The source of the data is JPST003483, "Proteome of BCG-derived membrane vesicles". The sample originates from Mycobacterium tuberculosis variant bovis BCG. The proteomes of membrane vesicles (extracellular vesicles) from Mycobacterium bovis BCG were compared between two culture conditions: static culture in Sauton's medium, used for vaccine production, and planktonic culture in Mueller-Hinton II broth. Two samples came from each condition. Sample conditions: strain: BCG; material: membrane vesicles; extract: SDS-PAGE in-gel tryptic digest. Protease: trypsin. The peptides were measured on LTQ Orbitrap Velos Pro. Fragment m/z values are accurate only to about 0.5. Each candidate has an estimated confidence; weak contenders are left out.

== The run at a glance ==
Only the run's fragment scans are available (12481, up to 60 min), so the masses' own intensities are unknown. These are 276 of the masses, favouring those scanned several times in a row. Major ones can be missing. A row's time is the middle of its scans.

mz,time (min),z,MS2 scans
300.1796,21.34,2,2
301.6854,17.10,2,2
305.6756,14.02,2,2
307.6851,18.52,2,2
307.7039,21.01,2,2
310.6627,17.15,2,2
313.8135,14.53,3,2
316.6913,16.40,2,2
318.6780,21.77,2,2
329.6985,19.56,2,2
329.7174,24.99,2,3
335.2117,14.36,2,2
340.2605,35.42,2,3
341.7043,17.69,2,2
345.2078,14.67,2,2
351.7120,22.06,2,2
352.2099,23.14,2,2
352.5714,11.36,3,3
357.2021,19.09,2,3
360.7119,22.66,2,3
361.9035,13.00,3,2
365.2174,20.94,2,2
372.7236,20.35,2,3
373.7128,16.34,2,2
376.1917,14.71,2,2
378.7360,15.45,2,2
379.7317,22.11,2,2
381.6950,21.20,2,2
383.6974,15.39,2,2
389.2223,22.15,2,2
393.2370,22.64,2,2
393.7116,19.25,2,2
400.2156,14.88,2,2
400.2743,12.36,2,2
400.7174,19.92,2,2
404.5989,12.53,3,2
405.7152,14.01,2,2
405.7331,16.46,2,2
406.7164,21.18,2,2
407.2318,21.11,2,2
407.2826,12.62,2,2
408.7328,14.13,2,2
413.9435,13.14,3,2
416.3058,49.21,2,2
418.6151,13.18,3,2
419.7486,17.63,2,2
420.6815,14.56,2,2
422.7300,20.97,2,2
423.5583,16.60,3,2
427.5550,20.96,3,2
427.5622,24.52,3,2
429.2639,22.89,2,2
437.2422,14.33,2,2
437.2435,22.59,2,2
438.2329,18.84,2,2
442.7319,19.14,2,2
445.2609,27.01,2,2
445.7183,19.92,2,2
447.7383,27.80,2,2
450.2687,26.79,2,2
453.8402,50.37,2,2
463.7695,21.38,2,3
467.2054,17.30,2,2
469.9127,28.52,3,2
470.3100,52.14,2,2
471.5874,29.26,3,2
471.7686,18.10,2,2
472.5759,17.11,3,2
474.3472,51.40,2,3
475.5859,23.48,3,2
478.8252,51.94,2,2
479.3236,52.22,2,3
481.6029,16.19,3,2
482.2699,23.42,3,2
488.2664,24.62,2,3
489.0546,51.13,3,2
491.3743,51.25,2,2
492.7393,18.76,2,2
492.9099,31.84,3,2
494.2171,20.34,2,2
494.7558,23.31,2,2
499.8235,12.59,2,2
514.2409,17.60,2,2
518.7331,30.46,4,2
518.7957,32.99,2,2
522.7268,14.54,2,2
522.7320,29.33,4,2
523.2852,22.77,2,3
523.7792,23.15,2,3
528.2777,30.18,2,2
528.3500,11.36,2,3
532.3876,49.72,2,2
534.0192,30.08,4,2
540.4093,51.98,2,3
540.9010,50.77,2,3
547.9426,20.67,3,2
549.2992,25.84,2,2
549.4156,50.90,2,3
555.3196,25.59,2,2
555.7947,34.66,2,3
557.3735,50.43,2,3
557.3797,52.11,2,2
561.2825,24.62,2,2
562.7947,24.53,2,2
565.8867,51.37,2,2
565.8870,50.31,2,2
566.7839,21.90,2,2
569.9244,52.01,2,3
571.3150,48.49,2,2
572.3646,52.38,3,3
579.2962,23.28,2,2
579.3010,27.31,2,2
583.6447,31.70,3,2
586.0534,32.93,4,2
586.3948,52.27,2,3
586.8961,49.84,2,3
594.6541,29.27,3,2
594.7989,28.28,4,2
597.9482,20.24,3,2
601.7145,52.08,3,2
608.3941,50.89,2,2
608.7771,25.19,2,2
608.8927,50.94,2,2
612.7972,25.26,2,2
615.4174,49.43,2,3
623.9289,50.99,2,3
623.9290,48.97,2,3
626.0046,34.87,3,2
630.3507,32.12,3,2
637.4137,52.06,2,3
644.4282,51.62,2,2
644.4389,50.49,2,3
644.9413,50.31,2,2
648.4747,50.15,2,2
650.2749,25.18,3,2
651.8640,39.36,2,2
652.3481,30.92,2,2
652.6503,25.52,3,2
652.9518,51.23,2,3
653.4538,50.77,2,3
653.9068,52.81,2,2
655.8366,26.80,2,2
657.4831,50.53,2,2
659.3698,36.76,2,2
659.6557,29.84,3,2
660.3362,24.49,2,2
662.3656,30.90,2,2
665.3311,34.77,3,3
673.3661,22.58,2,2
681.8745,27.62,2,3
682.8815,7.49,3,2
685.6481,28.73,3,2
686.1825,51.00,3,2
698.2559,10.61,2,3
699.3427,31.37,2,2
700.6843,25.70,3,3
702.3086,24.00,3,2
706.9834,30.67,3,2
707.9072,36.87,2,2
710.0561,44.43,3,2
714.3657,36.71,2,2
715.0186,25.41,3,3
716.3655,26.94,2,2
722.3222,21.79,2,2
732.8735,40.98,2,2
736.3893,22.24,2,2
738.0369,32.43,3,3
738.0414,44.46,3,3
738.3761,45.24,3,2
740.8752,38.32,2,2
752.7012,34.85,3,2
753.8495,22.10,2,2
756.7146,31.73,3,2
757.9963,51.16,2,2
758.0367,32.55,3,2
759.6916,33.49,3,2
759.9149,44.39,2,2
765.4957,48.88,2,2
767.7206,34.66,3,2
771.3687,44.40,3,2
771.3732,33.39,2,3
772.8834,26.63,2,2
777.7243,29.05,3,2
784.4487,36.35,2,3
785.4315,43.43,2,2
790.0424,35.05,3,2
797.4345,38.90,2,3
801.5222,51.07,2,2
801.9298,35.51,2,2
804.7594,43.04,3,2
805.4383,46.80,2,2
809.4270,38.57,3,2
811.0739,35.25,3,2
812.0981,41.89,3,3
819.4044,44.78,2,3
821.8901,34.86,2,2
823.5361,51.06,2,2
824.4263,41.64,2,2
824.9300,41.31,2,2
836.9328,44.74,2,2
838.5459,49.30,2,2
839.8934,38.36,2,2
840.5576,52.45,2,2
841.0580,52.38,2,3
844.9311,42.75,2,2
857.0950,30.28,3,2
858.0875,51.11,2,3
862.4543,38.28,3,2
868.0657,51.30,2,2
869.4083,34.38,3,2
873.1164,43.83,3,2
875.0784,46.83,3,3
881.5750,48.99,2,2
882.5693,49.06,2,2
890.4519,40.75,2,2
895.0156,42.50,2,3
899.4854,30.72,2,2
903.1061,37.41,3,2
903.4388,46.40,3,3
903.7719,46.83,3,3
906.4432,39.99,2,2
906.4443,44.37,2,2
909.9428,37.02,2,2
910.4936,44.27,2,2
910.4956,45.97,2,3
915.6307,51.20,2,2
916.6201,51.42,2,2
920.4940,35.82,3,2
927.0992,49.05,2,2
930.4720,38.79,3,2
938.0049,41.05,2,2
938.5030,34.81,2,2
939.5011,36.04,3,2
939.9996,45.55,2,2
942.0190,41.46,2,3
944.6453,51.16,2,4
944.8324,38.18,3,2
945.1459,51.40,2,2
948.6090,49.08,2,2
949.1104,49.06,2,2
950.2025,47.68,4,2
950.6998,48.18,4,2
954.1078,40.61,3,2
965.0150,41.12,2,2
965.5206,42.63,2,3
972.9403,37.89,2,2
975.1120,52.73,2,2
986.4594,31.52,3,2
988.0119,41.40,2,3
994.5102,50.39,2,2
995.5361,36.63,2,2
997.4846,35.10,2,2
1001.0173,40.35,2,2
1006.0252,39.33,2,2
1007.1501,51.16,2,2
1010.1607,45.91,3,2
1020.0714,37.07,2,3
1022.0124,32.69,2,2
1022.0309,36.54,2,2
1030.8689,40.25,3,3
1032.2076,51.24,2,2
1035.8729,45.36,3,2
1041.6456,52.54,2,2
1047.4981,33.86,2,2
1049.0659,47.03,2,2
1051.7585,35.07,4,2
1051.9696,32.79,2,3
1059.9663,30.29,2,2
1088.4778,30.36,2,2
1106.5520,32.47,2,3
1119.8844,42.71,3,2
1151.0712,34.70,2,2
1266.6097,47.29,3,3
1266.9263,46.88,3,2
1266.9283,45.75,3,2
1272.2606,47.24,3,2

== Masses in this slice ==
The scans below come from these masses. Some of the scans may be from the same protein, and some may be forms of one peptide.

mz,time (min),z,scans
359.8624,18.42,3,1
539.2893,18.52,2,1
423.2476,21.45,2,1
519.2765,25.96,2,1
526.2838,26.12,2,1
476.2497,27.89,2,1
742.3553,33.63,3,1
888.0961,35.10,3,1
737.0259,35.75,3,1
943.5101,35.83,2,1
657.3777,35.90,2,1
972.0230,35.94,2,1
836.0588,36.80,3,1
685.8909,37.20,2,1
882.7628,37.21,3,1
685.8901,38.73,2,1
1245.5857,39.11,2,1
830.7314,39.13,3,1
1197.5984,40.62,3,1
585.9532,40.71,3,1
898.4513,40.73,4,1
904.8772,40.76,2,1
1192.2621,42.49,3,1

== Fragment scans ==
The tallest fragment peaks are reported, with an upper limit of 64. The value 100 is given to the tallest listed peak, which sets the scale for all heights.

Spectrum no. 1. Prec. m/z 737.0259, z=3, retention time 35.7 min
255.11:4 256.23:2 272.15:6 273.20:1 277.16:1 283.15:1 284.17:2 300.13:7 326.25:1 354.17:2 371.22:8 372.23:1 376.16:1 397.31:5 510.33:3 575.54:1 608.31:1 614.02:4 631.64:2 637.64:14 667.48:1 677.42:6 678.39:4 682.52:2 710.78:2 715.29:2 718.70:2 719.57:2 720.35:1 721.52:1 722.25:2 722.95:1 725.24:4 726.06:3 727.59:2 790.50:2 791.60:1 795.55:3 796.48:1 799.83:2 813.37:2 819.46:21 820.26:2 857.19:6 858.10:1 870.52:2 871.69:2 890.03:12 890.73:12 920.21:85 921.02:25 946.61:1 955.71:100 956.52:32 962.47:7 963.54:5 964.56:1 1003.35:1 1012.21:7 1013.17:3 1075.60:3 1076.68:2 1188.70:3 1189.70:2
Suggested sequence: WLAPYTGSAIAQHWMYEGK
Confidence in the match: very strong
Protein: ATP synthase subunit alpha (atpA, P9WPU7)
Peaks accounted for: {"871.69": "y15²⁺", "920.21": "y16²⁺", "955.71": "y17²⁺", "637.64": "y17³⁺", "1012.21": "y18²⁺", "300.13": "b2", "371.22": "b3", "272.15": "a2", "372.23": "b3 13C"}

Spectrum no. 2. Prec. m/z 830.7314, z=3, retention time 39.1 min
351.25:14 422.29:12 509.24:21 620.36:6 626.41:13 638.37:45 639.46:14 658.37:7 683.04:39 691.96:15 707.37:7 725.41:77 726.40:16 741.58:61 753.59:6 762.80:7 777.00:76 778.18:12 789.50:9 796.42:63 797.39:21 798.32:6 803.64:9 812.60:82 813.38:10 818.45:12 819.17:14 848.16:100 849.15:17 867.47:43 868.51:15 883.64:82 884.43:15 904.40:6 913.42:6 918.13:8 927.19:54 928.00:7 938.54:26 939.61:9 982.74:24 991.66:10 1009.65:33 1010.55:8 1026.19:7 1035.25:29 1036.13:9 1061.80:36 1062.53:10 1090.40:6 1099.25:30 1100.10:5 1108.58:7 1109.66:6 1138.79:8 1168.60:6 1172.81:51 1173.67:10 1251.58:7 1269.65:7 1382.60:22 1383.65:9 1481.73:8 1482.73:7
Suggested sequence: TLEEGGAMDYTTIVAAAASESAGFK
Confidence in the match: very strong
Protein: ATP synthase subunit alpha (atpA, P9WPU7)
Peaks accounted for: {"351.25": "y3", "422.29": "y4", "509.24": "y5", "638.37": "y6", "725.41": "y7", "796.42": "y8", "867.47": "y9", "938.54": "y10", "1108.58": "y12", "1138.79": "y23²⁺", "658.37": "b7", "789.50": "b8", "904.40": "b9", "1168.60": "b11", "1269.65": "b12", "1382.60": "b13", "691.96": "b13²⁺", "1481.73": "b14", "741.58": "b14²⁺", "777.00": "b15²⁺", "812.60": "b16²⁺", "848.16": "b17²⁺", "883.64": "b18²⁺", "927.19": "b19²⁺", "991.66": "b20²⁺", "1035.25": "b21²⁺", "1099.25": "b23²⁺", "1172.81": "b24²⁺", "620.36": "y6-H2O", "707.37": "y7-H2O", "1251.58": "b12-H2O", "626.41": "b12-H2O²⁺", "683.04": "b13-H2O²⁺", "803.64": "b16-H2O²⁺", "918.13": "b19-H2O²⁺", "982.74": "b20-H2O²⁺", "1026.19": "b21-H2O²⁺", "1061.80": "b22-H2O²⁺", "1009.65": "y21²⁺ or y11", "639.46": "y6 13C", "726.40": "y7 13C", "797.39": "y8 13C", "868.51": "y9 13C", "939.61": "y10 13C", "1109.66": "y12 13C", "1383.65": "b13 13C", "1482.73": "b14 13C"}

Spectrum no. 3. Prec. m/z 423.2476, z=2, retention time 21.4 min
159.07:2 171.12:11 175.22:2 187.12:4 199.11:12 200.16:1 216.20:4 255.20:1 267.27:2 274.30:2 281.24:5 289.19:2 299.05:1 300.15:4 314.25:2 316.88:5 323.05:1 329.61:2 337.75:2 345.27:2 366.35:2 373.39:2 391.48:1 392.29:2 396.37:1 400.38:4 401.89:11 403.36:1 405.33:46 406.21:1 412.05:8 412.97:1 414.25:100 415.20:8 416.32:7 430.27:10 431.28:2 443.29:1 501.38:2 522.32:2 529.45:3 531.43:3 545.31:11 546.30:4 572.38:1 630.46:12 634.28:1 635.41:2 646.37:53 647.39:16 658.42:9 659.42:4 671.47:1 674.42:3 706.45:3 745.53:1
Suggested sequence: (cam)-GTTIAAVR
Confidence in the match: strong
Protein: ATP synthase subunit alpha (atpA, P9WPU7)
Peaks accounted for: {"175.22": "y1", "345.27": "y3", "529.45": "y5", "630.46": "y6", "366.35": "y7²⁺", "216.20": "b2", "430.27": "b4", "199.11": "b2-NH3", "414.25": "p-H2O²⁺", "431.28": "b4 13C"}

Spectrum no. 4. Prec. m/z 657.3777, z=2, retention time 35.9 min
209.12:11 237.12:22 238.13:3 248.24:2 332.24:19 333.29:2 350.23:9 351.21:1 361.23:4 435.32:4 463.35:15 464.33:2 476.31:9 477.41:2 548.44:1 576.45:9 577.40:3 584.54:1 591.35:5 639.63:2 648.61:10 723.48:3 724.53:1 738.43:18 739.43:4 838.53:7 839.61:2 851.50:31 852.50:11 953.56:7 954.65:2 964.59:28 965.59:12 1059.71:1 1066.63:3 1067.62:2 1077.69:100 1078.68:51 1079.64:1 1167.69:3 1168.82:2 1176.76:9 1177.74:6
Suggested sequence: HVLIIFDDLTK
Confidence in the match: very strong
Protein: ATP synthase subunit alpha (atpA, P9WPU7)
Peaks accounted for: {"248.24": "y2", "361.23": "y3", "476.31": "y4", "591.35": "y5", "738.43": "y6", "851.50": "y7", "964.59": "y8", "1077.69": "y9", "1176.76": "y10", "237.12": "b2", "350.23": "b3", "463.35": "b4", "576.45": "b5", "723.48": "b6", "838.53": "b7", "953.56": "b8", "1066.63": "b9", "1167.69": "b10", "332.24": "b3-H2O", "209.12": "a2", "435.32": "a4", "648.61": "p-H2O²⁺", "351.21": "b3 13C", "464.33": "b4 13C", "477.41": "y4 13C", "577.40": "b5 13C", "724.53": "b6 13C", "739.43": "y6 13C", "839.61": "b7 13C", "852.50": "y7 13C", "954.65": "b8 13C", "965.59": "y8 13C", "1067.62": "b9 13C", "1078.68": "y9 13C", "1168.82": "b10 13C", "1177.74": "y10 13C"}

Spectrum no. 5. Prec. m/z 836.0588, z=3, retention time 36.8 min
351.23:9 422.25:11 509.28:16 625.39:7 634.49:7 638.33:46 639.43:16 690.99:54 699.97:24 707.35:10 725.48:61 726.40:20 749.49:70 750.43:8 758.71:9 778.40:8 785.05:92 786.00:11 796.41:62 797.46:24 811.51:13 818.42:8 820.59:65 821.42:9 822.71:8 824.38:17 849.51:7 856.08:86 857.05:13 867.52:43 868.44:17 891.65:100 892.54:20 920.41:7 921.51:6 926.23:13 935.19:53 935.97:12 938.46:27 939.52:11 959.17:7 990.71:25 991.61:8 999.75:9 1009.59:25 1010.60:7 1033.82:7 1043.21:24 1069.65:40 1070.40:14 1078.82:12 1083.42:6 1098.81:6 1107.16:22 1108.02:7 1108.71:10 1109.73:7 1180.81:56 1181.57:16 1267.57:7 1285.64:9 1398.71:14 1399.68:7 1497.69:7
Compared with scan 2, this peptide measures about 15.98 Da heavier. Recurring here: that scan's y4, y5, y6, y7, y8, y9, y10 and y12. Moved by the same mass, divided by the ion's charge: that scan's b9 to 920.41, b12 to 1285.64, b13 to 1398.71, b13²⁺ to 699.97, b14 to 1497.69.
Suggested sequence: TLEEGGAM(ox)DYTTIVAAAASESAGFK
Confidence in the match: very strong
Protein: ATP synthase subunit alpha (atpA, P9WPU7)
Peaks accounted for: {"351.23": "y3", "422.25": "y4", "509.28": "y5", "638.33": "y6", "725.48": "y7", "796.41": "y8", "867.52": "y9", "938.46": "y10", "1009.59": "y11", "1108.71": "y12", "920.41": "b9", "1083.42": "b10", "1285.64": "b12", "1398.71": "b13", "699.97": "b13²⁺", "1497.69": "b14", "749.49": "b14²⁺", "785.05": "b15²⁺", "820.59": "b16²⁺", "856.08": "b17²⁺", "891.65": "b18²⁺", "935.19": "b19²⁺", "999.75": "b20²⁺", "1043.21": "b21²⁺", "1078.82": "b22²⁺", "1107.16": "b23²⁺", "1180.81": "b24²⁺", "707.35": "y7-H2O", "778.40": "y8-H2O", "849.51": "y9-H2O", "1267.57": "b12-H2O", "634.49": "b12-H2O²⁺", "690.99": "b13-H2O²⁺", "811.51": "b16-H2O²⁺", "926.23": "b19-H2O²⁺", "990.71": "b20-H2O²⁺", "1069.65": "b22-H2O²⁺", "639.43": "y6 13C", "726.40": "y7 13C", "797.46": "y8 13C", "868.44": "y9 13C", "939.52": "y10 13C", "1010.60": "y11 13C", "1109.73": "y12 13C", "1399.68": "b13 13C"}

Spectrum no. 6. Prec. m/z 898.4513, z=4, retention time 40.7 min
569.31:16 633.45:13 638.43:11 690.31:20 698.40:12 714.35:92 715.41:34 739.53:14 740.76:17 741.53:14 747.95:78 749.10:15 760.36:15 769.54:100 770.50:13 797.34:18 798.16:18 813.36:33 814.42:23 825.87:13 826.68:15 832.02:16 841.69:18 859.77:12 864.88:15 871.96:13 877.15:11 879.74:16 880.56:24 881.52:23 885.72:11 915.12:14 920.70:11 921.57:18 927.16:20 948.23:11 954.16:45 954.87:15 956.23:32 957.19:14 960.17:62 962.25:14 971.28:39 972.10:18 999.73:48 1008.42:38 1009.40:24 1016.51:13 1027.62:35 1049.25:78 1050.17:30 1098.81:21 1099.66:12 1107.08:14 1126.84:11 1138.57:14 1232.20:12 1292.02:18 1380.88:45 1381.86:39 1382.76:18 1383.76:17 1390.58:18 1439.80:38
Suggested sequence: QPQSQPM(ox)PVEEQVVSIFLGTGGHLDSVPVEDVR
Confidence in the match: strong
Protein: ATP synthase subunit alpha (atpA, P9WPU7)
Peaks accounted for: {"714.35": "y6", "633.45": "y11²⁺", "690.31": "y13²⁺", "825.87": "y16²⁺", "956.23": "y18²⁺", "999.73": "y19²⁺", "1049.25": "y20²⁺", "1098.81": "y21²⁺", "1292.02": "y24²⁺", "1008.42": "y28³⁺", "569.31": "b5", "1138.57": "b10", "971.28": "b17²⁺", "1027.62": "b18²⁺", "1232.20": "b23²⁺", "769.54": "y15²⁺ or y22-H2O³⁺", "813.36": "y7 or b7", "1380.88": "b26-H2O²⁺ or y26-H2O²⁺", "715.41": "y6 13C"}

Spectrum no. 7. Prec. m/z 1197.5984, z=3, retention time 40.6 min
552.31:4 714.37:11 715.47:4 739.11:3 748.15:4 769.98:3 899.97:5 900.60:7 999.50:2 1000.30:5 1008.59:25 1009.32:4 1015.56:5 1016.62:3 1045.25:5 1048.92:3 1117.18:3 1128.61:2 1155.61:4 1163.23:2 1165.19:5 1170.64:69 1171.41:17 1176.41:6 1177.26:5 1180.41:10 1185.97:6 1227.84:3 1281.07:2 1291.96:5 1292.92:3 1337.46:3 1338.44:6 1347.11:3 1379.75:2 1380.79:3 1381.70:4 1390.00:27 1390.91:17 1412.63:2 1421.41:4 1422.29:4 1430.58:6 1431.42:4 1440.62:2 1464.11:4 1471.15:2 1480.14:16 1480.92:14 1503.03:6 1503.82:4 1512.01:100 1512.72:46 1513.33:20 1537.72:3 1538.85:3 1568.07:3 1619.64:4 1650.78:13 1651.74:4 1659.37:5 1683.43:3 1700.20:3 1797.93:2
The same neutral mass as scan 6, at another charge and at about the same time. Recurring here: that scan's y6, y19²⁺, y24²⁺ and y28³⁺.
Suggested sequence: QPQSQPM(ox)PVEEQVVSIFLGTGGHLDSVPVEDVR
Confidence in the match: very strong
Protein: ATP synthase subunit alpha (atpA, P9WPU7)
Peaks accounted for: {"714.37": "y6", "900.60": "y8", "1015.56": "y9", "1128.61": "y10", "1379.75": "y13", "1537.72": "y15", "1650.78": "y16", "1797.93": "y17", "999.50": "y19²⁺", "1291.96": "y24²⁺", "1512.01": "y28²⁺", "1008.59": "y28³⁺", "1619.64": "y30²⁺", "1683.43": "y31²⁺", "1659.37": "b31²⁺", "552.31": "b5-NH3", "1390.00": "y26²⁺ or b26²⁺", "715.47": "y6 13C", "1016.62": "y9 13C", "1538.85": "y15 13C", "1651.74": "y16 13C"}

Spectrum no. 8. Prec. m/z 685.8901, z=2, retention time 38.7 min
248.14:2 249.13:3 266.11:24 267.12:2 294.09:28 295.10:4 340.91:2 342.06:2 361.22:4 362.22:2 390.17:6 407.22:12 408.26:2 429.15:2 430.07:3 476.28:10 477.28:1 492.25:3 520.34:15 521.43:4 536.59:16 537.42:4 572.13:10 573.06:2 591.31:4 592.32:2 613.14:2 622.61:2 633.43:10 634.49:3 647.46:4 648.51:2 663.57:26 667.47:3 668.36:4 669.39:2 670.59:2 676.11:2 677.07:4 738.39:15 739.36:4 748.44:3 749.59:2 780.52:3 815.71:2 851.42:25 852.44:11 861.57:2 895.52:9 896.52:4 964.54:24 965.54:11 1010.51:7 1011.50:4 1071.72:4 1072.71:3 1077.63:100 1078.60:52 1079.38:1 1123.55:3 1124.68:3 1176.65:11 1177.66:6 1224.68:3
Relative to scan 4, the neutral mass is about 57.02 Da heavier. The peaks in common include scan 4's y3, y4, y5, y6, y7, y8, y9 and y10. Moved by the same mass: scan 4's b2 to 294.09, b3 to 407.22, b4 to 520.34, b5 to 633.43, b6 to 780.52.
Suggested sequence: H(cam)VLIIFDDLTK
Confidence in the match: weak
Could also be: (cam)-HVLIIFDDLTK (very weak)
Protein: ATP synthase subunit alpha (atpA, P9WPU7)
Peaks accounted for (best match): {"248.14": "y2", "361.22": "y3", "476.28": "y4", "591.31": "y5", "738.39": "y6", "851.42": "y7", "964.54": "y8", "1077.63": "y9", "1176.65": "y10", "294.09": "b2", "407.22": "b3", "520.34": "b4", "633.43": "b5", "780.52": "b6", "895.52": "b7", "1010.51": "b8", "1123.55": "b9", "1224.68": "b10", "266.11": "a2", "492.25": "a4", "677.07": "p-H2O²⁺", "408.26": "b3 13C", "477.28": "y4 13C", "521.43": "b4 13C", "592.32": "y5 13C", "634.49": "b5 13C", "739.36": "y6 13C", "852.44": "y7 13C", "896.52": "b7 13C", "965.54": "y8 13C", "1011.50": "b8 13C", "1078.60": "y9 13C", "1124.68": "b9 13C", "1177.66": "y10 13C"}

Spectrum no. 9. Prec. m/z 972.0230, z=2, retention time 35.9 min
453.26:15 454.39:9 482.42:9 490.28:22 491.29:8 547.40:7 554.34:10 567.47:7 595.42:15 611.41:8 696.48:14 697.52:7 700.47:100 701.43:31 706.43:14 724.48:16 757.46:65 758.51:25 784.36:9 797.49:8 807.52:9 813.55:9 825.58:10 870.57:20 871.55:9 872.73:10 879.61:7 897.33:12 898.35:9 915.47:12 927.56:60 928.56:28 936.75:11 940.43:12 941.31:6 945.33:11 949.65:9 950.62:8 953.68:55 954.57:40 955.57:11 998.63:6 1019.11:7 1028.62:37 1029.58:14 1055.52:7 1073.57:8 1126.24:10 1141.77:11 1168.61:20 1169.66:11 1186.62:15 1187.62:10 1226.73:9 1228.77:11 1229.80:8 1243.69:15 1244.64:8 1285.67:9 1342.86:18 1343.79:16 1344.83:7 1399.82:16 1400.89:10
Suggested sequence: LSDDLGGGSLTGLPIIE(cam)TK
Confidence in the match: moderate
Could also be: LSDDLGGGSLTGLPIIETK(cam) (very weak)
Protein: ATP synthase subunit alpha (atpA, P9WPU7), if the peptide is right
Peaks accounted for (best match): {"547.40": "y4", "757.46": "y6", "870.57": "y7", "927.56": "y8", "1028.62": "y9", "1141.77": "y10", "1228.77": "y11", "1285.67": "y12", "1342.86": "y13", "1399.82": "y14", "700.47": "y14²⁺", "915.47": "b10", "1073.57": "b12", "1186.62": "b13", "784.36": "b9-H2O", "998.63": "b11-H2O", "1055.52": "b12-H2O", "1168.61": "b13-H2O", "758.51": "y6 13C", "871.55": "y7 13C", "928.56": "y8 13C", "1029.58": "y9 13C", "1169.66": "b13-H2O 13C", "1187.62": "b13 13C", "1229.80": "y11 13C", "1343.79": "y13 13C", "1400.89": "y14 13C"}

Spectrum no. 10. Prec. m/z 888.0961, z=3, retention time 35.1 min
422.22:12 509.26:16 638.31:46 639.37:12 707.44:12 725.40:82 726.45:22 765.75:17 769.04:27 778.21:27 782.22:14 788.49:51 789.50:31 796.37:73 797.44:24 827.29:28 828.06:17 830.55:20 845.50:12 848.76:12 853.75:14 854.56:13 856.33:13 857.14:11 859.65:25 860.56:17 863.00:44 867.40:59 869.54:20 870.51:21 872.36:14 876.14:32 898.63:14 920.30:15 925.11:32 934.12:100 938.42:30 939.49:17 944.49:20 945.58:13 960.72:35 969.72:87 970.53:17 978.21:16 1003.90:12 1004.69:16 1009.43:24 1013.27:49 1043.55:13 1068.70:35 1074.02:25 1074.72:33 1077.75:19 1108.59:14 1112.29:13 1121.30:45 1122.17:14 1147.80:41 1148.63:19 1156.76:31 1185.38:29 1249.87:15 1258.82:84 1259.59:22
Against scan 5, the neutral mass is about 156.11 Da heavier. Recurring here: scan 5's y5, y6, y7, y8, y9, y10, y11 and y12. Moved by the same mass, divided by the ion's charge: scan 5's b14²⁺ to 827.29 (b15²⁺ here), b15²⁺ to 863.00 (b16²⁺ here), b16²⁺ to 898.63 (b17²⁺ here), b17²⁺ to 934.12 (b18²⁺ here), b18²⁺ to 969.72 (b19²⁺ here).
Suggested sequence: RTLEEGGAM(ox)DYTTIVAAAASESAGFK
Confidence in the match: very strong
Protein: ATP synthase subunit alpha (atpA, P9WPU7)
Peaks accounted for: {"422.22": "y4", "509.26": "y5", "638.31": "y6", "725.40": "y7", "796.37": "y8", "867.40": "y9", "938.42": "y10", "1009.43": "y11", "1108.59": "y12", "925.11": "y18²⁺", "960.72": "y19²⁺", "827.29": "b15²⁺", "863.00": "b16²⁺", "898.63": "b17²⁺", "934.12": "b18²⁺", "969.72": "b19²⁺", "1013.27": "b20²⁺", "1077.75": "b21²⁺", "1121.30": "b22²⁺", "1156.76": "b23²⁺", "1185.38": "b24²⁺", "1258.82": "b25²⁺", "1068.70": "b21-H2O²⁺", "639.37": "y6 13C", "726.45": "y7 13C", "797.44": "y8 13C", "939.49": "y10 13C"}

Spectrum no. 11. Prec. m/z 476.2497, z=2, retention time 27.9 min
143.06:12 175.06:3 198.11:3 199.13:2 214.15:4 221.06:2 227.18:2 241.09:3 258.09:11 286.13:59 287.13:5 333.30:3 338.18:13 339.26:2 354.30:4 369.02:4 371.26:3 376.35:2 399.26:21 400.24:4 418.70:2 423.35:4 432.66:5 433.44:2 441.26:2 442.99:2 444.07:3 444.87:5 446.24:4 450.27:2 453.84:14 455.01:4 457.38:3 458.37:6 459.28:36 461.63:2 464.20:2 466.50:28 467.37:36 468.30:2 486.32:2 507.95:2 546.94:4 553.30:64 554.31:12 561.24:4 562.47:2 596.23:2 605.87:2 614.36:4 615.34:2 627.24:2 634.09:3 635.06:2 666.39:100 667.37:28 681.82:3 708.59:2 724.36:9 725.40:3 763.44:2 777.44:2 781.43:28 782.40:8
Suggested sequence: (cam)-LDLSQYR
Confidence in the match: moderate
Protein: ATP synthase subunit alpha (atpA, P9WPU7), if the peptide is right
Peaks accounted for: {"175.06": "y1", "338.18": "y2", "553.30": "y4", "666.39": "y5", "781.43": "y6", "286.13": "b2", "399.26": "b3", "486.32": "b4", "614.36": "b5", "777.44": "b6", "763.44": "y6-H2O", "143.06": "a1", "258.09": "a2", "371.26": "a3", "467.37": "p-H2O²⁺", "400.24": "b3 13C", "554.31": "y4 13C", "615.34": "b5 13C", "667.37": "y5 13C", "782.40": "y6 13C"}

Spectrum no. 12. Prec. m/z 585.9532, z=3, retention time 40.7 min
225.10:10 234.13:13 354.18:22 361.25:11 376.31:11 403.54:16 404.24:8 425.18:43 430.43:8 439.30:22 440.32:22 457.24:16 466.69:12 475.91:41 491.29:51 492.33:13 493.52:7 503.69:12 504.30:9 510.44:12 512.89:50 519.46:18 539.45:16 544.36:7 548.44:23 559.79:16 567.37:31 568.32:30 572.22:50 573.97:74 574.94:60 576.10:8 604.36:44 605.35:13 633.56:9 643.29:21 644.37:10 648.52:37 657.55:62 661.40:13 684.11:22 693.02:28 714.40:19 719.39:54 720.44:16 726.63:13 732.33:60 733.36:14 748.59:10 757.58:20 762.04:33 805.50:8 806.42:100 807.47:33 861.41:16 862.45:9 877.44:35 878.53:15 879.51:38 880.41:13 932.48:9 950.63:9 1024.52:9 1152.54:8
Suggested sequence: ELEAFAAFASDLDAASK
Confidence in the match: very strong
Protein: ATP synthase subunit alpha (atpA, P9WPU7)
Peaks accounted for: {"234.13": "y2", "376.31": "y4", "491.29": "y5", "604.36": "y6", "719.39": "y7", "806.42": "y8", "877.44": "y9", "439.30": "y9²⁺", "1024.52": "y10", "512.89": "y10²⁺", "548.44": "y11²⁺", "657.55": "y13²⁺", "693.02": "y14²⁺", "757.58": "y15²⁺", "661.40": "b6", "732.33": "b7", "879.51": "b8", "440.32": "b8²⁺", "950.63": "b9", "475.91": "b9²⁺", "519.46": "b10²⁺", "1152.54": "b11", "633.56": "b12²⁺", "726.63": "b14²⁺", "762.04": "b15²⁺", "430.43": "y9-H2O²⁺", "539.45": "y11-H2O²⁺", "225.10": "b2-H2O", "354.18": "b3-H2O", "425.18": "b4-H2O", "643.29": "b6-H2O", "714.40": "b7-H2O", "861.41": "b8-H2O", "932.48": "b9-H2O", "510.44": "b10-H2O²⁺", "492.33": "y5 13C", "605.35": "y6 13C", "644.37": "b6-H2O 13C", "720.44": "y7 13C", "733.36": "b7 13C", "807.47": "y8 13C", "862.45": "b8-H2O 13C", "878.53": "y9 13C", "880.41": "b8 13C"}

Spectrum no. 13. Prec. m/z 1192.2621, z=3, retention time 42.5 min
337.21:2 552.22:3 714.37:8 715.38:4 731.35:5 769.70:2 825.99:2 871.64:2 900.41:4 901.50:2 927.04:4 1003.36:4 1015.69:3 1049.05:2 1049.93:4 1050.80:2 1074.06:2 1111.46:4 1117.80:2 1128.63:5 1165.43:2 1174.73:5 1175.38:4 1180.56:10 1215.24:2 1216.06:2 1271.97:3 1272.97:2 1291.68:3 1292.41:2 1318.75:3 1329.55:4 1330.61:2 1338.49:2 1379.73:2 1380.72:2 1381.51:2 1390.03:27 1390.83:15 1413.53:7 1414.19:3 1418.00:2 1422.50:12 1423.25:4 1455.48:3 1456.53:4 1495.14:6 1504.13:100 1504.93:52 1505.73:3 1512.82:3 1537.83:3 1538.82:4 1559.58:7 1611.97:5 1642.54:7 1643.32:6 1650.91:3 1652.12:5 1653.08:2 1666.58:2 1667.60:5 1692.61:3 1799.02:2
Compared with scan 7, the neutral mass is about 16.01 Da lighter. The peaks in common include that scan's y6, y8, y9, y10, y15, y16 and y24²⁺. Shifted by that mass, divided by the ion's charge: scan 7's y28²⁺ to 1504.13.
Suggested sequence: QPQSQPMPVEEQVVSIFLGTGGHLDSVPVEDVR
Confidence in the match: strong
Protein: ATP synthase subunit alpha (atpA, P9WPU7)
Peaks accounted for: {"714.37": "y6", "900.41": "y8", "1015.69": "y9", "1128.63": "y10", "1537.83": "y15", "1650.91": "y16", "825.99": "y16²⁺", "1049.05": "y20²⁺", "1291.68": "y24²⁺", "1390.03": "y26²⁺", "1455.48": "y27²⁺", "1504.13": "y28²⁺", "552.22": "b5-NH3", "1422.50": "b27-H2O²⁺", "715.38": "y6 13C", "901.50": "y8 13C", "1538.82": "y15 13C"}

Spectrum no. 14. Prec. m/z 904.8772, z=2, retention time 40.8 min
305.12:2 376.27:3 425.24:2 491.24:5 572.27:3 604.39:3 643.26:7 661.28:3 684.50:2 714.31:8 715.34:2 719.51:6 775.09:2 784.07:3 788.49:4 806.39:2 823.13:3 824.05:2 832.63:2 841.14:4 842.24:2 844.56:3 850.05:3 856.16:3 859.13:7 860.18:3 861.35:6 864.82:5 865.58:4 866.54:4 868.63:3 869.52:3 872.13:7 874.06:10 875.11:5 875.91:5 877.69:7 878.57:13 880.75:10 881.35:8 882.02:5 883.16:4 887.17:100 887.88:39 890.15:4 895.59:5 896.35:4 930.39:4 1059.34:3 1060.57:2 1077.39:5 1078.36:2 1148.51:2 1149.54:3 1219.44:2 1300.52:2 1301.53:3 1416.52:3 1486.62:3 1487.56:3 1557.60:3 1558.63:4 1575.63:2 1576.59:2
Compared with scan 12, this peptide measures about 52.90 Da heavier. Recurring here: that scan's b6, y4, y5 and y6. Shifted by that mass: that scan's y9 to 930.39, y10 to 1077.39.
Suggested sequence: ELEAFAAFASDLDAASK with an iron(III) ion in place of three protons (+52.911 Da); the site is not settled
Confidence in the match: strong
Protein: ATP synthase subunit alpha (atpA, P9WPU7)
Peaks accounted for: {"305.12": "y3", "376.27": "y4", "491.24": "y5", "604.39": "y6", "930.39": "y9", "1077.39": "y10", "1148.51": "y11", "1219.44": "y12", "661.28": "b6", "1575.63": "b15", "1059.34": "y10-H2O", "425.24": "b4-H2O", "572.27": "b5-H2O", "643.26": "b6-H2O", "714.31": "b7-H2O", "861.35": "b8-H2O", "1300.52": "b12-H2O", "1486.62": "b14-H2O", "1557.60": "b15-H2O", "715.34": "b7-H2O 13C", "1078.36": "y10 13C", "1576.59": "b15 13C"}

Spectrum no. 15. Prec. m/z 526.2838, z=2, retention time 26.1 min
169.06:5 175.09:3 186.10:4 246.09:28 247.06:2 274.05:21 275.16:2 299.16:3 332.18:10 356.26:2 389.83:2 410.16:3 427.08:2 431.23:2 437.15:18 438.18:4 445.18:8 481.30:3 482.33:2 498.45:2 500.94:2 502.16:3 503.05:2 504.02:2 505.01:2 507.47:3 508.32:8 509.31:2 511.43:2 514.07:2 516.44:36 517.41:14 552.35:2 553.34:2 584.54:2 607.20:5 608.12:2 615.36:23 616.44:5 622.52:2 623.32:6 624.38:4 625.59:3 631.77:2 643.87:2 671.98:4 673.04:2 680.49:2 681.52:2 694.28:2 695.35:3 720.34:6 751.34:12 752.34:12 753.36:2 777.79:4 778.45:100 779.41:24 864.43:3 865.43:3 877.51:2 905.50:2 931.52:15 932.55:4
Suggested sequence: C(pam)VYVAIGQK
Confidence in the match: strong
Protein: ATP synthase subunit alpha (atpA, P9WPU7)
Peaks accounted for: {"275.16": "y2", "332.18": "y3", "445.18": "y4", "516.44": "y5", "615.36": "y6", "778.45": "y7", "877.51": "y8", "274.05": "b2", "437.15": "b3", "607.20": "b5", "720.34": "b6", "246.09": "a2", "438.18": "b3 13C", "608.12": "b5 13C", "616.44": "y6 13C", "779.41": "y7 13C"}

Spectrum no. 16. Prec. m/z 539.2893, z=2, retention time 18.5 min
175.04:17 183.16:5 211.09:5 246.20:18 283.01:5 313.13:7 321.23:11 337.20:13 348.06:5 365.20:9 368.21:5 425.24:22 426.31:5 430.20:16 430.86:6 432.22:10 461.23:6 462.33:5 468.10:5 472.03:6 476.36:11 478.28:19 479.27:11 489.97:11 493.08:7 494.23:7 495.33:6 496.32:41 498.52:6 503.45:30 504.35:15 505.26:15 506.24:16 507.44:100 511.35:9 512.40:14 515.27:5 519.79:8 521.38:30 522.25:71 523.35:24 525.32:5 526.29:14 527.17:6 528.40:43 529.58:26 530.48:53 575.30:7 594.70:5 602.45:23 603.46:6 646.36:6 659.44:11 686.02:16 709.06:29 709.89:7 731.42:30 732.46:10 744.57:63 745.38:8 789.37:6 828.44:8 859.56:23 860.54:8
Suggested sequence: AM(ox)KEVAGSLR
Confidence in the match: very strong
Protein: ATP synthase subunit alpha (atpA, P9WPU7)
Peaks accounted for: {"175.04": "y1", "432.22": "y4", "503.45": "y5", "602.45": "y6", "731.42": "y7", "859.56": "y8", "476.36": "b4", "575.30": "b5", "646.36": "b6", "530.48": "p-H2O²⁺", "603.46": "y6 13C", "732.46": "y7 13C", "860.54": "y8 13C"}

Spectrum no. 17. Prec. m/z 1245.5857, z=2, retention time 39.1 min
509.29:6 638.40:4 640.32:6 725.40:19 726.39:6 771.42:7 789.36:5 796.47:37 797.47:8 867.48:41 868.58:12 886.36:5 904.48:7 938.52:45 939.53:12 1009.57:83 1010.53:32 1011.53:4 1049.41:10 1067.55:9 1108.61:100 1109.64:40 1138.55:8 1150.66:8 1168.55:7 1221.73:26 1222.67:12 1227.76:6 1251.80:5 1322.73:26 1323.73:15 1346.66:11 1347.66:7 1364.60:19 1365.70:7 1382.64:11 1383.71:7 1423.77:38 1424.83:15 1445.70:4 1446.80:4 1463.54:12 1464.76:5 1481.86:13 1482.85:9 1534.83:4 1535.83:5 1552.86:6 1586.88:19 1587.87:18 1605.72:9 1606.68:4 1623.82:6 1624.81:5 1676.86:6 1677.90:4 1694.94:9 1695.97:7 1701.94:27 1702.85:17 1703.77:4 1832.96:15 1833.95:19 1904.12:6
The same neutral mass as scan 2, at another charge and at about the same time. Shared peaks include that scan's y5, y6, y7, y8, y9, y10, y12 and y23²⁺.
Suggested sequence: TLEEGGAMDYTTIVAAAASESAGFK
Confidence in the match: very strong
Protein: ATP synthase subunit alpha (atpA, P9WPU7)
Peaks accounted for: {"509.29": "y5", "638.40": "y6", "725.40": "y7", "796.47": "y8", "867.48": "y9", "938.52": "y10", "1009.57": "y11", "1108.61": "y12", "1221.73": "y13", "1322.73": "y14", "1423.77": "y15", "1586.88": "y16", "1701.94": "y17", "1832.96": "y18", "1904.12": "y19", "1138.55": "y23²⁺", "789.36": "b8", "904.48": "b9", "1067.55": "b10", "1168.55": "b11", "1382.64": "b13", "1481.86": "b14", "1552.86": "b15", "1623.82": "b16", "1694.94": "b17", "640.32": "b7-H2O", "771.42": "b8-H2O", "886.36": "b9-H2O", "1049.41": "b10-H2O", "1150.66": "b11-H2O", "1364.60": "b13-H2O", "1534.83": "b15-H2O", "1605.72": "b16-H2O", "1676.86": "b17-H2O", "726.39": "y7 13C", "797.47": "y8 13C", "868.58": "y9 13C", "939.53": "y10 13C", "1010.53": "y11 13C", "1109.64": "y12 13C", "1222.67": "y13 13C", "1323.73": "y14 13C", "1383.71": "b13 13C", "1424.83": "y15 13C", "1482.85": "b14 13C", "1587.87": "y16 13C", "1606.68": "b16-H2O 13C", "1624.81": "b16 13C", "1677.90": "b17-H2O 13C", "1695.97": "b17 13C", "1702.85": "y17 13C", "1833.95": "y18 13C"}

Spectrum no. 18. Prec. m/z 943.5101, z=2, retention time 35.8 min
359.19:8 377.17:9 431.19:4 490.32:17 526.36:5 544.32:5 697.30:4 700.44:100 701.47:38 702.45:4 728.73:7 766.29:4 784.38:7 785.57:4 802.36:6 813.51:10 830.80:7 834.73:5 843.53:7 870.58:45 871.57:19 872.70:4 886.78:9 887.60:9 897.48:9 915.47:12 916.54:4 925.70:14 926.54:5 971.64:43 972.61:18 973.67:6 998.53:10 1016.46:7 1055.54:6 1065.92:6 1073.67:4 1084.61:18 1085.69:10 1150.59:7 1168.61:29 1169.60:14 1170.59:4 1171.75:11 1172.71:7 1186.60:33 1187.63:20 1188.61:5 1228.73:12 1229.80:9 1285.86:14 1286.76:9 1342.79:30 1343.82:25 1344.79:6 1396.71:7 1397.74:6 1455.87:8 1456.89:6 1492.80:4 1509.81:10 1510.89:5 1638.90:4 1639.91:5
Suggested sequence: LSDDLGGGSLTGLPIIETK
Confidence in the match: very strong
Protein: ATP synthase subunit alpha (atpA, P9WPU7)
Peaks accounted for: {"377.17": "y3", "490.32": "y4", "700.44": "y6", "813.51": "y7", "870.58": "y8", "971.64": "y9", "1084.61": "y10", "1171.75": "y11", "1228.73": "y12", "1285.86": "y13", "1342.79": "y14", "1455.87": "y15", "843.53": "y17²⁺", "431.19": "b4", "544.32": "b5", "802.36": "b9", "915.47": "b10", "1016.46": "b11", "1073.67": "b12", "1186.60": "b13", "1396.71": "b15", "1509.81": "b16", "1638.90": "b17", "359.19": "y3-H2O", "526.36": "b5-H2O", "697.30": "b8-H2O", "784.38": "b9-H2O", "897.48": "b10-H2O", "998.53": "b11-H2O", "1055.54": "b12-H2O", "1168.61": "b13-H2O", "1492.80": "b16-NH3", "701.47": "y6 13C", "785.57": "b9-H2O 13C", "871.57": "y8 13C", "916.54": "b10 13C", "972.61": "y9 13C", "1085.69": "y10 13C", "1169.60": "b13-H2O 13C", "1172.71": "y11 13C", "1187.63": "b13 13C", "1229.80": "y12 13C", "1286.76": "y13 13C", "1343.82": "y14 13C", "1397.74": "b15 13C", "1456.89": "y15 13C", "1510.89": "b16 13C", "1639.91": "b17 13C"}

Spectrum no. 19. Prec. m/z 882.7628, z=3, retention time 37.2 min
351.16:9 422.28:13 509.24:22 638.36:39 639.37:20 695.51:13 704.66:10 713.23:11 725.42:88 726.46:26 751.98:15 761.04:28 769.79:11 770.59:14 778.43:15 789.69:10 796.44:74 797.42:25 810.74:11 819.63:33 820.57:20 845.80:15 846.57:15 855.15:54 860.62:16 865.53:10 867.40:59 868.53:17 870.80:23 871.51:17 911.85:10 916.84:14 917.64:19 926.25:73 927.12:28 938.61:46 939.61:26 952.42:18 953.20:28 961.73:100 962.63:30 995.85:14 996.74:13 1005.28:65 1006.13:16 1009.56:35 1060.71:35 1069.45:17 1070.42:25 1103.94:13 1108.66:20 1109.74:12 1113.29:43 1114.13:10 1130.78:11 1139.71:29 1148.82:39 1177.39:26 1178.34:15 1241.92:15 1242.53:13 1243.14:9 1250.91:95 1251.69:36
Against scan 10, this peptide measures about 16.00 Da lighter. The peaks in common include that scan's y5, y6, y7, y8, y9, y10, y11 and y12. Moved by the same mass, divided by the ion's charge: that scan's b15²⁺ to 819.63, b16²⁺ to 855.15, b18²⁺ to 926.25, b19²⁺ to 961.73, b20²⁺ to 1005.28.
Suggested sequence: RTLEEGGAMDYTTIVAAAASESAGFK
Confidence in the match: very strong
Protein: ATP synthase subunit alpha (atpA, P9WPU7)
Peaks accounted for: {"351.16": "y3", "422.28": "y4", "509.24": "y5", "638.36": "y6", "725.42": "y7", "796.44": "y8", "867.40": "y9", "938.61": "y10", "1009.56": "y11", "1108.66": "y12", "819.63": "b15²⁺", "855.15": "b16²⁺", "926.25": "b18²⁺", "961.73": "b19²⁺", "1005.28": "b20²⁺", "1113.29": "b22²⁺", "1148.82": "b23²⁺", "1177.39": "b24²⁺", "1250.91": "b25²⁺", "778.43": "y8-H2O", "761.04": "b14-H2O²⁺", "1139.71": "b23-H2O²⁺", "1060.71": "b21-H2O²⁺ or b10", "639.37": "y6 13C", "726.46": "y7 13C", "868.53": "y9 13C", "939.61": "y10 13C", "1109.74": "y12 13C"}

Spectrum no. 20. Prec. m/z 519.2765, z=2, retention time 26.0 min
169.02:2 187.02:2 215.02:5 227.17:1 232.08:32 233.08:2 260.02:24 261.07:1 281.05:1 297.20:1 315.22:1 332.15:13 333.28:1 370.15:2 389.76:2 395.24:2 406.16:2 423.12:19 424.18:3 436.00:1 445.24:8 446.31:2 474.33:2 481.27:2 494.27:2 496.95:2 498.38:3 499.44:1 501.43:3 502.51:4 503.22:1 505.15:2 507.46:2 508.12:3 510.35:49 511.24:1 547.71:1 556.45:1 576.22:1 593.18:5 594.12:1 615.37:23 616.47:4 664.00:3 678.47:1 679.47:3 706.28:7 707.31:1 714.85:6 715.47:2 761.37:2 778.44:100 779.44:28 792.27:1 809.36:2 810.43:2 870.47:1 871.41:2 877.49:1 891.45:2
Compared with scan 15, the neutral mass is about 14.01 Da lighter. Shared peaks include that scan's y3, y4, y6 and y7. Shifted by that mass: that scan's b2 to 260.02, b3 to 423.12, b5 to 593.18, b6 to 706.28.
Suggested sequence: C(cam)VYVAIGQK
Confidence in the match: very strong
Protein: ATP synthase subunit alpha (atpA, P9WPU7)
Peaks accounted for: {"332.15": "y3", "445.24": "y4", "615.37": "y6", "778.44": "y7", "260.02": "b2", "423.12": "b3", "593.18": "b5", "706.28": "b6", "505.15": "b4-NH3", "232.08": "a2", "494.27": "a4", "510.35": "p-H2O²⁺", "424.18": "b3 13C", "446.31": "y4 13C", "594.12": "b5 13C", "616.47": "y6 13C", "707.31": "b6 13C", "779.44": "y7 13C"}

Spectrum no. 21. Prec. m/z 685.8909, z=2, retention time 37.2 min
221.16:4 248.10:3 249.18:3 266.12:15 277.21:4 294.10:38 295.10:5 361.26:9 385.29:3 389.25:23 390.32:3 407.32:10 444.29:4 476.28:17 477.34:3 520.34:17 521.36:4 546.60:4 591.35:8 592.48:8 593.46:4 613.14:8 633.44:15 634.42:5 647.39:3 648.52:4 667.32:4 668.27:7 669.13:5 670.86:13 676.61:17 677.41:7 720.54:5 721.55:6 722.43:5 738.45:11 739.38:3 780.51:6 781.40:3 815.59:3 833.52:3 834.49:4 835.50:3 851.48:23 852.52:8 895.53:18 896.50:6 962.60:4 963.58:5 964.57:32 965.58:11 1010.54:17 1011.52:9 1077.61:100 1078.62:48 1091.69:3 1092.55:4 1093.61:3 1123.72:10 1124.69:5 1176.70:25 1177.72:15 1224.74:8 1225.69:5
Relative to scan 4, the neutral mass is about 57.03 Da heavier. Recurring here: scan 4's y3, y4, y5, y6, y7, y8, y9 and y10. Shifted by that mass: that scan's b2 to 294.10, b3 to 407.32, b4 to 520.34, b5 to 633.44, b6 to 780.51.
Suggested sequence: H(cam)VLIIFDDLTK
Confidence in the match: moderate
Could also be: (cam)-HVLIIFDDLTK (very weak)
Protein: ATP synthase subunit alpha (atpA, P9WPU7)
Peaks accounted for (best match): {"248.10": "y2", "361.26": "y3", "476.28": "y4", "591.35": "y5", "738.45": "y6", "851.48": "y7", "964.57": "y8", "1077.61": "y9", "1176.70": "y10", "294.10": "b2", "407.32": "b3", "520.34": "b4", "633.44": "b5", "780.51": "b6", "895.53": "b7", "1010.54": "b8", "1123.72": "b9", "1224.74": "b10", "613.14": "b10²⁺", "833.52": "y7-H2O", "834.49": "y7-NH3", "389.25": "b3-H2O", "266.12": "a2", "390.32": "b3-H2O 13C", "477.34": "y4 13C", "521.36": "b4 13C", "634.42": "b5 13C", "739.38": "y6 13C", "781.40": "b6 13C", "852.52": "y7 13C", "896.50": "b7 13C", "965.58": "y8 13C", "1011.52": "b8 13C", "1078.62": "y9 13C", "1124.69": "b9 13C", "1177.72": "y10 13C", "1225.69": "b10 13C"}

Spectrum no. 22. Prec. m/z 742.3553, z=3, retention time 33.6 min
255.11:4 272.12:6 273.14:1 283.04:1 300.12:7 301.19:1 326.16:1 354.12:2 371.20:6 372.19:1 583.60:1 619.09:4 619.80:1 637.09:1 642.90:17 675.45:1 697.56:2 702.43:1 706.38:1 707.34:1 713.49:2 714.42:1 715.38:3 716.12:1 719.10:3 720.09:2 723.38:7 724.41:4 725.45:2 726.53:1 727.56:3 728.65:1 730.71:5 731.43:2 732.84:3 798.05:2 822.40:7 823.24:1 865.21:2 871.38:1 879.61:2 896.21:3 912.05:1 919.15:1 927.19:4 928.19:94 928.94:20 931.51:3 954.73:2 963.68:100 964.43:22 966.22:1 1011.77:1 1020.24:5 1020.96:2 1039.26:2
Compared with scan 1, the neutral mass is about 15.99 Da heavier. Shared peaks include scan 1's b2 and b3. Moved by the same mass, divided by the ion's charge: scan 1's y15²⁺ to 879.61, y16²⁺ to 928.19, y17²⁺ to 963.68, y17³⁺ to 642.90, y18²⁺ to 1020.24.
Suggested sequence: WLAPYTGSAIAQHWM(ox)YEGK
Confidence in the match: very strong
Protein: ATP synthase subunit alpha (atpA, P9WPU7)
Peaks accounted for: {"719.10": "y12²⁺", "879.61": "y15²⁺", "928.19": "y16²⁺", "619.09": "y16³⁺", "963.68": "y17²⁺", "642.90": "y17³⁺", "1020.24": "y18²⁺", "300.12": "b2", "371.20": "b3", "272.12": "a2", "372.19": "b3 13C"}

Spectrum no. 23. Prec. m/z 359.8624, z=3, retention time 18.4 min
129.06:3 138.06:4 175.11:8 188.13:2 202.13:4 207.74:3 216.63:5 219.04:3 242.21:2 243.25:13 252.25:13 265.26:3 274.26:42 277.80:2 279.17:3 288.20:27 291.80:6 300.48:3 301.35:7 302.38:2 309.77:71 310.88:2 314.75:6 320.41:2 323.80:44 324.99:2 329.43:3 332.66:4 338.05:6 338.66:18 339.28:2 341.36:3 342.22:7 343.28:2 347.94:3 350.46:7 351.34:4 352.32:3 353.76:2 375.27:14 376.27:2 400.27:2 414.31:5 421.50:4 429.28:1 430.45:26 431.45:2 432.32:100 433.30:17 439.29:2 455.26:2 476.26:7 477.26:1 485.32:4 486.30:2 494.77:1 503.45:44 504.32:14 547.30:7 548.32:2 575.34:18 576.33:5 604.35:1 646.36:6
Same neutral mass as scan 16, at another charge and at about the same time. Recurring here: that scan's b4, b5, b6, y1, y4 and y5.
Suggested sequence: AM(ox)KEVAGSLR
Confidence in the match: very strong
Protein: ATP synthase subunit alpha (atpA, P9WPU7)
Peaks accounted for: {"175.11": "y1", "288.20": "y2", "375.27": "y3", "432.32": "y4", "503.45": "y5", "252.25": "y5²⁺", "430.45": "y8²⁺", "219.04": "b2", "476.26": "b4", "575.34": "b5", "646.36": "b6", "323.80": "b6²⁺", "414.31": "y4-H2O", "243.25": "y5-H2O²⁺", "376.27": "y3 13C", "433.30": "y4 13C", "477.26": "b4 13C", "504.32": "y5 13C", "576.33": "b5 13C"}

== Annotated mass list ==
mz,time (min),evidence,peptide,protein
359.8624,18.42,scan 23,AM(ox)KEVAGSLR,atpA
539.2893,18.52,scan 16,AM(ox)KEVAGSLR,atpA
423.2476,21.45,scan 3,(cam)-GTTIAAVR,atpA
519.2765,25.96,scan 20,C(cam)VYVAIGQK,atpA
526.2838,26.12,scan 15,C(pam)VYVAIGQK,atpA
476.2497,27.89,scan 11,(cam)-LDLSQYR (uncertain),"atpA, if the peptide is right"
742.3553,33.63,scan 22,WLAPYTGSAIAQHWM(ox)YEGK,atpA
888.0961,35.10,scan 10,RTLEEGGAM(ox)DYTTIVAAAASESAGFK,atpA
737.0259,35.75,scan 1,WLAPYTGSAIAQHWMYEGK,atpA
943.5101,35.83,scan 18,LSDDLGGGSLTGLPIIETK,atpA
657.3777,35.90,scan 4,HVLIIFDDLTK,atpA
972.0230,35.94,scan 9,LSDDLGGGSLTGLPIIE(cam)TK (uncertain),"atpA, if the peptide is right"
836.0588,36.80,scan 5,TLEEGGAM(ox)DYTTIVAAAASESAGFK,atpA
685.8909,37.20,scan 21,H(cam)VLIIFDDLTK (site uncertain),atpA
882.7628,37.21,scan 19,RTLEEGGAMDYTTIVAAAASESAGFK,atpA
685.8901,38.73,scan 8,H(cam)VLIIFDDLTK (site uncertain),atpA
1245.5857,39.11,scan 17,TLEEGGAMDYTTIVAAAASESAGFK,atpA
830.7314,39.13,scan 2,TLEEGGAMDYTTIVAAAASESAGFK,atpA
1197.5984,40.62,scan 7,QPQSQPM(ox)PVEEQVVSIFLGTGGHLDSVPVEDVR,atpA
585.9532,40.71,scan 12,ELEAFAAFASDLDAASK,atpA
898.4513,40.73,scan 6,QPQSQPM(ox)PVEEQVVSIFLGTGGHLDSVPVEDVR,atpA
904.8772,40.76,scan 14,"ELEAFAAFASDLDAASK and an iron(III) ion in place of three protons (+52.911 Da), position not fixed by the fragments",atpA
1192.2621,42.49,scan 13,QPQSQPMPVEEQVVSIFLGTGGHLDSVPVEDVR,atpA

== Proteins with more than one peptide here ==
- Scans 1, 2, 3, 4, 5, 6, 7, 8, 10, 12, 13, 14, 15, 16, 17, 18, 19, 20, 21, 22 and 23: 10 peptides of ATP synthase subunit alpha (atpA, P9WPU7). These scans cover residues 204-276, 315-333, 385-394, 402-418 and 433-465 of its 549 residues. Scans 9 and 11 may belong here too.